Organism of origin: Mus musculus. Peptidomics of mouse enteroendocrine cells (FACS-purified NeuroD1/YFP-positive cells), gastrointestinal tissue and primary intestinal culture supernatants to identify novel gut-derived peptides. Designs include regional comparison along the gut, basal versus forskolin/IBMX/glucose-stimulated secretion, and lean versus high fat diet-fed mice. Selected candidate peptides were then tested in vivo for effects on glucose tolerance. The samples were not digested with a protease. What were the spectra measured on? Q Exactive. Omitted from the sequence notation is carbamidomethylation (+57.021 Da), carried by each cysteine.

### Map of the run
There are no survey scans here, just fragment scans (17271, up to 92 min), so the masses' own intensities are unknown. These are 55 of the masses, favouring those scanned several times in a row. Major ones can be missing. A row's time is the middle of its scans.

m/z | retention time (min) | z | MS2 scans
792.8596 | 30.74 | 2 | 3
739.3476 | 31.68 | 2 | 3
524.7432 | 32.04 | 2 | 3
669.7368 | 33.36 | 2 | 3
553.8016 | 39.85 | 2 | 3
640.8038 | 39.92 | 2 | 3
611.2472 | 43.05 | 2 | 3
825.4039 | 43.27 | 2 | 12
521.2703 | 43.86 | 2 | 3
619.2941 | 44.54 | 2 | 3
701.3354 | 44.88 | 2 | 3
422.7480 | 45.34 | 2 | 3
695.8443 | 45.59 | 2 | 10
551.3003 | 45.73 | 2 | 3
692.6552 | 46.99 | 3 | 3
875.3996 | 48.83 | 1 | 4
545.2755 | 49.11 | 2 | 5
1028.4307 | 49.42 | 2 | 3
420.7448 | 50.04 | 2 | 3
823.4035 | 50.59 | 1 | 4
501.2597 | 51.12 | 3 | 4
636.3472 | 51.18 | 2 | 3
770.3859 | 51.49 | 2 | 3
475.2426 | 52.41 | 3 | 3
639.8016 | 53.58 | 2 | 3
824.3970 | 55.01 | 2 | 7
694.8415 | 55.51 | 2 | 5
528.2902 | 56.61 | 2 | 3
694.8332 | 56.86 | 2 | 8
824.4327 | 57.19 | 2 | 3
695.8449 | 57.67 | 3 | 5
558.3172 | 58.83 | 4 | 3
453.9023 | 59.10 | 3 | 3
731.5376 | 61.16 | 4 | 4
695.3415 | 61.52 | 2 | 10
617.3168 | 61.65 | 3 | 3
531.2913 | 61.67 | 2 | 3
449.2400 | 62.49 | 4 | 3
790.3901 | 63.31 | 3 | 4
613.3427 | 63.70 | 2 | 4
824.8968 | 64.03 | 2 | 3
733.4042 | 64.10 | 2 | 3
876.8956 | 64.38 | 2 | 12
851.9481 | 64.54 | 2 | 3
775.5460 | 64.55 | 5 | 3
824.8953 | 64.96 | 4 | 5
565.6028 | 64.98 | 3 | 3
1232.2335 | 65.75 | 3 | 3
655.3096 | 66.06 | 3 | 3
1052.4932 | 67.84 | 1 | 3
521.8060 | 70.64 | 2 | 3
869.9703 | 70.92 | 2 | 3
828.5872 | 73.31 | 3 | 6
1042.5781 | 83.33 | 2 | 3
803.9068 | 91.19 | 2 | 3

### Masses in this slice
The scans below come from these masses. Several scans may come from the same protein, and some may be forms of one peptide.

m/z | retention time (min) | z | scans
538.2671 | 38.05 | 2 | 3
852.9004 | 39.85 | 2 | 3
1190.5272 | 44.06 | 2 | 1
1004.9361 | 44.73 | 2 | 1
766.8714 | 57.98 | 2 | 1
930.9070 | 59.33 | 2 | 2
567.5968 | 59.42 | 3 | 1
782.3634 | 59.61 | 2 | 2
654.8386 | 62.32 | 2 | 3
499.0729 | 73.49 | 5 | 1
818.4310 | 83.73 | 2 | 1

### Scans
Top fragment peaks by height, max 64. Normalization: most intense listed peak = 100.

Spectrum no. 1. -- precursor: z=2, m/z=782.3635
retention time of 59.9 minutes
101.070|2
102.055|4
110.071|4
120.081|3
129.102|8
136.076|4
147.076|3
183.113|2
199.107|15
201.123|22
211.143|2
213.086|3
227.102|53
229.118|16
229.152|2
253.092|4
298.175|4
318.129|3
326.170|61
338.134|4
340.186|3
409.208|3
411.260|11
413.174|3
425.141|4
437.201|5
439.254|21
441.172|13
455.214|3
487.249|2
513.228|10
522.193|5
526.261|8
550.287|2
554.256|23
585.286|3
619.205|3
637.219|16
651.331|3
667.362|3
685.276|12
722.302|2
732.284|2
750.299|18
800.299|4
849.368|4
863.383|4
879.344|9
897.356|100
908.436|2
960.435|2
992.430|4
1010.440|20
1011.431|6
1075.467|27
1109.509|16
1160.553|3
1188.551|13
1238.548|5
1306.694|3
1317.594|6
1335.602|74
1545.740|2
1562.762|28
Match: VEPEVLPDGDHDLE
Assignment confidence: secure
Source protein: Fructose-bisphosphate aldolase B (Aldob, Q91Y97)
Peak annotations:
- y8, 897.356
- y12, 1335.602
- b3, 326.170
- internal EP, 227.102
- a2, 201.123
- internal PEVL, 439.254
- y9, 1010.440
- y10, 1109.509
- internal PDGDHD, 637.219
- b2, 229.118
- internal EP-CO, 199.107
- b11, 1188.551
- y6, 685.276
- y4, 513.228
- y8-H2O, 879.344
- y12-H2O, 1317.594
- internal PDGDH, 522.193
- y11, 1238.548
- b4-H2O, 437.201
- y9-H2O, 992.430
- imm. E, 102.055
- internal DH, 253.092
- imm. H, 110.071
- y7, 800.299
- a3, 298.175
- internal DGDH, 425.141
- a11, 1160.553
- b6, 667.362
- internal PD, 213.086
- b4, 455.214
- internal PEVLPD, 651.331
- internal LP, 211.143

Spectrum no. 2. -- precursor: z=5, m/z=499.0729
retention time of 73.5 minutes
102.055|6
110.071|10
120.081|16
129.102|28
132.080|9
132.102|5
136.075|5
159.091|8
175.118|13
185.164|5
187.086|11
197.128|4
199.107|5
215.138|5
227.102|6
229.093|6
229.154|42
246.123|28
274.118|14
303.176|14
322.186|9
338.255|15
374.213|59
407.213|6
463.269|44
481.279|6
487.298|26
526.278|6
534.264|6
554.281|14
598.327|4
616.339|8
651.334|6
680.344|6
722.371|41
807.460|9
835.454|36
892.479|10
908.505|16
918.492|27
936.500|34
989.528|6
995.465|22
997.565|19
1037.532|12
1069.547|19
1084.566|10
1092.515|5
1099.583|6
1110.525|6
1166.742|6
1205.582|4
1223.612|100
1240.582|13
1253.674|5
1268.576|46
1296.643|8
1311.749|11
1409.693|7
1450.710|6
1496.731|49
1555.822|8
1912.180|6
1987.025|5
Match: [Acetyl]-AHRFPALTPEQKKELSEIAQR
Assignment confidence: secure
Source protein: Fructose-bisphosphate aldolase B (Aldob, Q91Y97)
Peak annotations:
- y3, 374.213
- b6, 722.371
- b7, 835.454
- b8, 936.500
- b8-H2O, 918.492
- y4, 487.298
- imm. F, 120.081
- a8, 908.505
- b4, 554.281
- y2, 303.176
- y1, 175.118
- imm. H, 110.071
- a7, 807.460
- y5, 616.339
- imm. E, 102.055
- b3, 407.213
- b5, 651.334
- b17-H2O, 1987.025
- y5-H2O, 598.327

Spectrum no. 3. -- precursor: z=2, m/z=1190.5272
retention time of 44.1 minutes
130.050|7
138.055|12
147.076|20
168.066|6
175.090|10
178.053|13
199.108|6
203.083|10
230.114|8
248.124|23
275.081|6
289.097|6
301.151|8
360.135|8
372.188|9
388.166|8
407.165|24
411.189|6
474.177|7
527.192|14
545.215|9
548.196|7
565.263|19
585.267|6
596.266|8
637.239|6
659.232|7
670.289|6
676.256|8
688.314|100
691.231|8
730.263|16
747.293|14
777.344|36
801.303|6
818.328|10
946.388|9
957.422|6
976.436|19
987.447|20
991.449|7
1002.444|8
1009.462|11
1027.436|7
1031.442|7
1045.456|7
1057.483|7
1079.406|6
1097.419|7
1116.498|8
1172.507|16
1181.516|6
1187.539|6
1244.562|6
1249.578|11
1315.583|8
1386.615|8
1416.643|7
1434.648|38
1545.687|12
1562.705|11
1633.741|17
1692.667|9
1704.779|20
Match: AMANCQAAQGQYVHTGSSGAAATQ
Assignment confidence: secure
Source protein: Fructose-bisphosphate aldolase B (Aldob, Q91Y97)
Peak annotations:
- y15, 1434.648
- y2, 248.124
- y1, 147.076
- y18, 1704.779
- y11, 987.447
- y17, 1633.741
- b7-NH3, 730.263
- b7, 747.293
- y16-NH3, 1545.687
- y13, 1249.578
- y16, 1562.705
- a2, 175.090
- b2, 203.083
- b8, 818.328
- y4-H2O, 372.188
- b9, 946.388
- b4, 388.166
- y3-H2O, 301.151
- y2-H2O, 230.114
- internal CQA, 360.135
- b6, 676.256
- b6-NH3, 659.232
- internal ANCQ, 474.177
- y15-H2O, 1416.643
- b5, 548.196
- y1-NH3, 130.050
- b21(2+), 1031.442
- y21-NH3(2+), 1045.456
- internal NC, 275.081
- precursor-H2O(2+), 1181.516
- b8-NH3, 801.303
- internal CQ, 289.097

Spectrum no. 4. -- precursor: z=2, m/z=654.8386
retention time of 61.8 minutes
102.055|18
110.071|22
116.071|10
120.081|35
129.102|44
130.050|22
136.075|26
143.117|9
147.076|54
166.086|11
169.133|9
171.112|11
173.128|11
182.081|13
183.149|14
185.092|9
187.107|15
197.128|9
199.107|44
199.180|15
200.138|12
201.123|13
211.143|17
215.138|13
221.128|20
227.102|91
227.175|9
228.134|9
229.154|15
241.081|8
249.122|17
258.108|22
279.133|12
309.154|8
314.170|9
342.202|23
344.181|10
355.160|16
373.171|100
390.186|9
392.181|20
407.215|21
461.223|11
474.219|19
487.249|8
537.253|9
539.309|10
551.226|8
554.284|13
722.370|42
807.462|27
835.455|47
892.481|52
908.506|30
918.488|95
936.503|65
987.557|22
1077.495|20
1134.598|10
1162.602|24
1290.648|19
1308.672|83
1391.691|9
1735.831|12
Compared with scan 2, this peptide measures about 1182.67 Da lighter. Shared peaks include that scan's b3, b4, b6, b7 and b8.
Match: [Acetyl]-AHRFPALTPEQ
Assignment confidence: secure
Source protein: Fructose-bisphosphate aldolase B (Aldob, Q91Y97)
Peak annotations:
- y3, 373.171
- b8-H2O, 918.488
- internal PE, 227.102
- precursor, 1308.672
- b8, 936.503
- y1, 147.076
- b7, 835.455
- internal TP, 199.107
- b6, 722.370
- imm. F, 120.081
- a8, 908.506
- a7, 807.462
- b10, 1162.602
- y1-NH3, 130.050
- imm. H, 110.071
- y2-H2O, 258.108
- b3, 407.215
- y4, 474.219
- imm. E, 102.055
- y3-H2O, 355.160
- b4, 554.284
- internal LT, 215.138
- internal TP-CO, 171.112
- a10, 1134.598
- b4-NH3, 537.253
- internal LT-H2O, 197.128
- b3-NH3, 390.186

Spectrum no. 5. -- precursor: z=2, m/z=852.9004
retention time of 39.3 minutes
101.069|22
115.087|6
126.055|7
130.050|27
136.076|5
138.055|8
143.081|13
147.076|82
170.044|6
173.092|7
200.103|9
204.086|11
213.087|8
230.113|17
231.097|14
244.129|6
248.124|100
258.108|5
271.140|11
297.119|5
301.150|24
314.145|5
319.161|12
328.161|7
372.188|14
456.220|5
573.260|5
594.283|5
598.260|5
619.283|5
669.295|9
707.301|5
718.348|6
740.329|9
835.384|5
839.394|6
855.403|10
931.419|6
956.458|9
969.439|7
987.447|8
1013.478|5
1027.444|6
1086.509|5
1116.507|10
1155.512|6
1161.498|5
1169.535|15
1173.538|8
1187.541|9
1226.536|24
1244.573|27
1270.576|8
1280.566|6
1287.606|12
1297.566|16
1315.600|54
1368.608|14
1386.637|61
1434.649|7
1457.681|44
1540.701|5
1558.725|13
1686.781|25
Compared with scan 3, the neutral mass is about 675.25 Da lighter. Recurring here: scan 3's y1, y2, y11 and y15. Shifted by that mass: that scan's b9 to 271.140 (b3 here).
Match: AAQGQYVHTGSSGAAATQ
Assignment confidence: secure
Source protein: Fructose-bisphosphate aldolase B (Aldob, Q91Y97)
Peak annotations:
- y2, 248.124
- y1, 147.076
- b15, 1386.637
- b14, 1315.600
- b16, 1457.681
- b13, 1244.573
- y1-NH3, 130.050
- y3-H2O, 301.150
- y2-H2O, 230.113
- b12-H2O, 1169.535
- y4-H2O, 372.188
- y2-NH3, 231.097
- b2, 143.081
- b17, 1558.725
- y3, 319.161
- a14, 1287.606
- b3, 271.140
- b8, 855.403
- b9, 956.458
- internal AQ, 200.103
- b12, 1187.541
- y11, 987.447
- internal AT, 173.092
- b4, 328.161
- y11-H2O, 969.439
- y15, 1434.649
- a2, 115.087
- b7, 718.348
- internal AAT, 244.129
- b6, 619.283
- internal QGQ, 314.145
- y12, 1086.509
- b5, 456.220
- imm. Y, 136.076
- b17-H2O, 1540.701
- b10, 1013.478

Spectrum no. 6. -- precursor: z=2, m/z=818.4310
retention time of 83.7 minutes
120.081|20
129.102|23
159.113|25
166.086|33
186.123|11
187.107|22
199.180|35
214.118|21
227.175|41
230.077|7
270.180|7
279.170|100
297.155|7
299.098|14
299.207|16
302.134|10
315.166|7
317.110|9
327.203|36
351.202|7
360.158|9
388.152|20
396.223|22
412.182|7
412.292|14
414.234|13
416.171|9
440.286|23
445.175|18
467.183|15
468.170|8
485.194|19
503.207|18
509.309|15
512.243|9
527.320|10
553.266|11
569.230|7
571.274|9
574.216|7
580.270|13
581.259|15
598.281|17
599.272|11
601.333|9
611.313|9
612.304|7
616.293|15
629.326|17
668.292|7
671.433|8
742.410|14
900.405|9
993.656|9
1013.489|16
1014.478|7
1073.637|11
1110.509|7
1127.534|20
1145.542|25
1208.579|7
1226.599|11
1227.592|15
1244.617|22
Match: SVDNSISQSIGGVILF
Assignment confidence: secure
Source protein: Fructose-bisphosphate aldolase B (Aldob, Q91Y97)
Peak annotations:
- y2, 279.170
- internal IL, 227.175
- internal IGGV, 327.203
- internal IL-CO, 199.180
- y1, 166.086
- a2, 159.113
- b12, 1145.542
- b13, 1244.617
- b2, 187.107
- internal GGV, 214.118
- imm. F, 120.081
- b12-H2O, 1127.534
- b5-H2O, 485.194
- b5, 503.207
- b6-H2O, 598.281
- b10-H2O, 1013.489
- b6, 616.293
- b13-NH3, 1227.592
- internal DNS-H2O, 299.098
- b6-NH3, 599.272
- b13-H2O, 1226.599
- b3, 302.134
- internal DNS, 317.110
- b9-H2O, 900.405
- internal NSI, 315.166
- b10-NH3, 1014.478
- internal DN, 230.077
- internal GVI, 270.180
- internal NSI-H2O, 297.155

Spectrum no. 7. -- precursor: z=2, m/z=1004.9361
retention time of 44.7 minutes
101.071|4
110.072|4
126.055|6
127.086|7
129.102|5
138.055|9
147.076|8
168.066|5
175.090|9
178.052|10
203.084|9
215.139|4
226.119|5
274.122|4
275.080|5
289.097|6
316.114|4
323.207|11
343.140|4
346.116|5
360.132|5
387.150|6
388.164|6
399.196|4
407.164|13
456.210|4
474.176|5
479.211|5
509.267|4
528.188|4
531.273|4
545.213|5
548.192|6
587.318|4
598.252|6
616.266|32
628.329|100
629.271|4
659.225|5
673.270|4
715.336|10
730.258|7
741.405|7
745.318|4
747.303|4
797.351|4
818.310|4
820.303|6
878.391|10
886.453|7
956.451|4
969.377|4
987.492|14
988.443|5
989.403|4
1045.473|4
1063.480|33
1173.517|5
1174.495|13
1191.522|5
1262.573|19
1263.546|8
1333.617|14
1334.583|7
Against scan 3, this peptide measures about 371.18 Da lighter. Recurring here: that scan's b2, b4 and b5. Shifted by that mass: that scan's y11 to 616.266 (y7 here), y13 to 878.391 (y9 here), y15 to 1063.480 (y11 here), y16 to 1191.522 (y12 here), y17 to 1262.573 (y13 here).
Match: AMANCQAAQGQYVHTGSSGA
Assignment confidence: secure
Source protein: Fructose-bisphosphate aldolase B (Aldob, Q91Y97)
Peak annotations:
- y11, 1063.480
- y7, 616.266
- y13, 1262.573
- y14, 1333.617
- y12-NH3, 1174.495
- y9, 878.391
- y8, 715.336
- b2, 203.084
- a2, 175.090
- y2, 147.076
- b7-NH3, 730.258
- b4, 388.164
- internal CQ, 289.097
- y7-H2O, 598.252
- b5, 548.192
- y6, 479.211
- internal NC, 275.080
- internal ANCQ, 474.176
- internal CQA, 360.132
- y10-H2O, 988.443
- y12, 1191.522
- internal ANC, 346.116
- y12-H2O, 1173.517
- b6-NH3, 659.225
- imm. H, 110.072
- y11-H2O, 1045.473
- b3, 274.122
- imm. Q, 101.071
- internal QAAQ, 399.196

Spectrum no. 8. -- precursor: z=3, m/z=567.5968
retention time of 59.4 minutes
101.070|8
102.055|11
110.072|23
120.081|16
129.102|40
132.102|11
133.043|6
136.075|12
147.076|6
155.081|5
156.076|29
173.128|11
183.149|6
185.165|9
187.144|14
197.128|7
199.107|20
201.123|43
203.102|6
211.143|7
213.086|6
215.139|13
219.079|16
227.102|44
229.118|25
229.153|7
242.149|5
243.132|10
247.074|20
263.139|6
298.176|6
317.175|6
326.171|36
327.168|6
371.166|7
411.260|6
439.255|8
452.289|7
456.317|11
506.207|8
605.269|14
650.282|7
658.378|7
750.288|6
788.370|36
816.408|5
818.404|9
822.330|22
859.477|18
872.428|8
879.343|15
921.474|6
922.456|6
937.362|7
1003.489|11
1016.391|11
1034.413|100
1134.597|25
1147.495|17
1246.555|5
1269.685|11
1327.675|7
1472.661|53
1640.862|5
Compared with scan 1, this peptide measures about 137.06 Da heavier. Shared peaks include scan 1's b2 and b3. Shifted by that mass: scan 1's y4 to 650.282 (y5 here), y6 to 822.330 (y7 here), y7 to 937.362 (y8 here), y8 to 1034.413 (y9 here), y9 to 1147.495 (y10 here).
Match: VEPEVLPDGDHDLEH
Assignment confidence: secure
Source protein: Fructose-bisphosphate aldolase B (Aldob, Q91Y97)
Peak annotations:
- y9, 1034.413
- y13, 1472.661
- internal EP, 227.102
- a2, 201.123
- b3, 326.171
- y1, 156.076
- b2, 229.118
- imm. H, 110.072
- y7, 822.330
- internal EP-CO, 199.107
- y10, 1147.495
- internal LE-CO, 215.139
- imm. E, 102.055
- internal LE, 243.132
- internal PEVL, 439.255
- internal LP, 211.143
- y8, 937.362
- y5, 650.282
- internal PD, 213.086
- a3, 298.176
- internal LP-CO, 183.149
- y11, 1246.555

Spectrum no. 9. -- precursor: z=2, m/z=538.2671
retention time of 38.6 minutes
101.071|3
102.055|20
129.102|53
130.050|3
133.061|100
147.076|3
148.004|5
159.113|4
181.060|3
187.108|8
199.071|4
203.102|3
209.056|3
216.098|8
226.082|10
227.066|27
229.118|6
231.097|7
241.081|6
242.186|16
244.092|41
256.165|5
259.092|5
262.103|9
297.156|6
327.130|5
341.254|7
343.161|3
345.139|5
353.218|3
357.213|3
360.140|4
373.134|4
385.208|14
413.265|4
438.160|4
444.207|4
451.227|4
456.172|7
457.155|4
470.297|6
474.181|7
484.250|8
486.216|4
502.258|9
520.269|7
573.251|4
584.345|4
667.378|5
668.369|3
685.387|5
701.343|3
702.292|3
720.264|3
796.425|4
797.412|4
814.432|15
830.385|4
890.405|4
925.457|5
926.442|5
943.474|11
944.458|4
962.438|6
Match: IKVENTEEN
Assignment confidence: secure
Source protein: Fructose-bisphosphate aldolase B (Aldob, Q91Y97)
Peak annotations:
- y1, 133.061
- y2-H2O, 244.092
- imm. E, 102.055
- b2, 242.186
- b7, 814.432
- b8, 943.474
- y2, 262.103
- internal NT, 216.098
- y4-H2O, 474.181
- b3, 341.254
- internal TE, 231.097
- y8, 962.438
- b4, 470.297
- internal VE, 229.118
- internal EE-H2O, 241.081
- b6, 685.387
- b6-H2O, 667.378
- internal ENT-H2O, 327.130
- internal EE, 259.092
- b8-NH3, 926.442
- b8-H2O, 925.457
- internal ENT, 345.139
- y3-H2O, 373.134
- b5, 584.345
- b7-H2O, 796.425
- internal VENT, 444.207
- internal TEE, 360.140
- internal VEN, 343.161
- internal KVE, 357.213
- internal TE-CO, 203.102

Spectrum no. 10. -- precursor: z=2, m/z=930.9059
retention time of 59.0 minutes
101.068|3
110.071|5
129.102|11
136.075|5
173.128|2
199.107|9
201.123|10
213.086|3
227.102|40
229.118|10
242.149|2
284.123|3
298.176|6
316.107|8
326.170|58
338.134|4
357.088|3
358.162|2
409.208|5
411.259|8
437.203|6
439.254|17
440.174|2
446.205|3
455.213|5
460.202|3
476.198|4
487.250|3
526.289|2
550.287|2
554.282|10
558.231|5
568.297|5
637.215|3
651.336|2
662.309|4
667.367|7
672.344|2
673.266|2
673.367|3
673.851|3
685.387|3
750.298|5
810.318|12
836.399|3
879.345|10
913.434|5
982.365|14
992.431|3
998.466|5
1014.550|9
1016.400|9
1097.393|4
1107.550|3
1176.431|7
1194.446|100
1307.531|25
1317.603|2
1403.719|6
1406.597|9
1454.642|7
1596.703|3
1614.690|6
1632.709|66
Relative to scan 8, this peptide measures about 160.03 Da heavier. The peaks in common include that scan's b2 and b3. Shifted by that mass: scan 8's y1 to 316.107 (y2 here), y5 to 810.318 (y6 here), y7 to 982.365 (y8 here), y8 to 1097.393 (y9 here), y9 to 1194.446 (y10 here).
Match: VEPEVLPDGDHDLEHC
Assignment confidence: secure
Source protein: Fructose-bisphosphate aldolase B (Aldob, Q91Y97)
Peak annotations:
- y10, 1194.446
- b3, 326.170
- internal EP, 227.102
- y11, 1307.531
- internal PEVL, 439.254
- y8, 982.365
- y6, 810.318
- b2, 229.118
- b5, 554.282
- a2, 201.123
- y12, 1406.597
- internal EP-CO, 199.107
- y2, 316.107
- y10-H2O, 1176.431
- b6, 667.367
- y14-H2O, 1614.690
- b4-H2O, 437.203
- a3, 298.176
- b4, 455.213
- imm. H, 110.071
- y4, 558.231
- y9, 1097.393
- internal PD, 213.086
- y5, 673.266
- internal DLE, 358.162
- internal PEVLPD, 651.336
- a5, 526.289

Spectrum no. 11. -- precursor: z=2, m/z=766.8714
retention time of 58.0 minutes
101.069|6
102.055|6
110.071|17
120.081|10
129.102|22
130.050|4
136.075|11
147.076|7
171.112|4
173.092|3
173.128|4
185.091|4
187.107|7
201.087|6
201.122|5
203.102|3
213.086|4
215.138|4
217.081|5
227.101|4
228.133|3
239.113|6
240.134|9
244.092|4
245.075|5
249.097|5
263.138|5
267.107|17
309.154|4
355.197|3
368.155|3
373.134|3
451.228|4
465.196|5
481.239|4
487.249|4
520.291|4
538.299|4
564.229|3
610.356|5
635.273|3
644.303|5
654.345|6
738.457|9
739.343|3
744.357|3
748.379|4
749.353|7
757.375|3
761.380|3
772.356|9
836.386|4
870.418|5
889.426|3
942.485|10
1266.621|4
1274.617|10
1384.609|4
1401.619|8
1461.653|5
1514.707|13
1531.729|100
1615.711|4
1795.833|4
Match: HETLYQKDSQGNL
Assignment confidence: secure
Source protein: Fructose-bisphosphate aldolase B (Aldob, Q91Y97)
Peak annotations:
- b2, 267.107
- imm. H, 110.071
- imm. Y, 136.075
- b6, 772.356
- b12, 1401.619
- imm. E, 102.055
- imm. Q, 101.069
- a2, 239.113
- b5, 644.303
- b2-H2O, 249.097
- b4, 481.239
- y11, 1266.621
- b12-NH3, 1384.609
- y7, 761.380
- y8, 889.426
- y7-NH3, 744.357
- b3, 368.155
- y2-H2O, 228.133

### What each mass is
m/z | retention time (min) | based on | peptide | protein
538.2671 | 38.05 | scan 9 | IKVENTEEN | Aldob
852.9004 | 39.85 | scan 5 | AAQGQYVHTGSSGAAATQ | Aldob
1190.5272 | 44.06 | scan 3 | AMANCQAAQGQYVHTGSSGAAATQ | Aldob
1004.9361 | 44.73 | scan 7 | AMANCQAAQGQYVHTGSSGA | Aldob
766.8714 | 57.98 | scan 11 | HETLYQKDSQGNL | Aldob
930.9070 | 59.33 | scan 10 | VEPEVLPDGDHDLEHC | Aldob
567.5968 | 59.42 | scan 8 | VEPEVLPDGDHDLEH | Aldob
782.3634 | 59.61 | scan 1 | VEPEVLPDGDHDLE | Aldob
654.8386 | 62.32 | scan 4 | [Acetyl]-AHRFPALTPEQ | Aldob
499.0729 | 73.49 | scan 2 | [Acetyl]-AHRFPALTPEQKKELSEIAQR | Aldob
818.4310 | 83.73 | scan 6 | SVDNSISQSIGGVILF | Aldob

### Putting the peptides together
- Scans 1, 2, 3, 4, 5, 6, 7, 8, 9, 10 and 11: 11 peptides of Fructose-bisphosphate aldolase B (Aldob, Q91Y97). These scans cover residues 2-22, 47-55, 65-93, 187-202 and 332-355 of its 364 residues.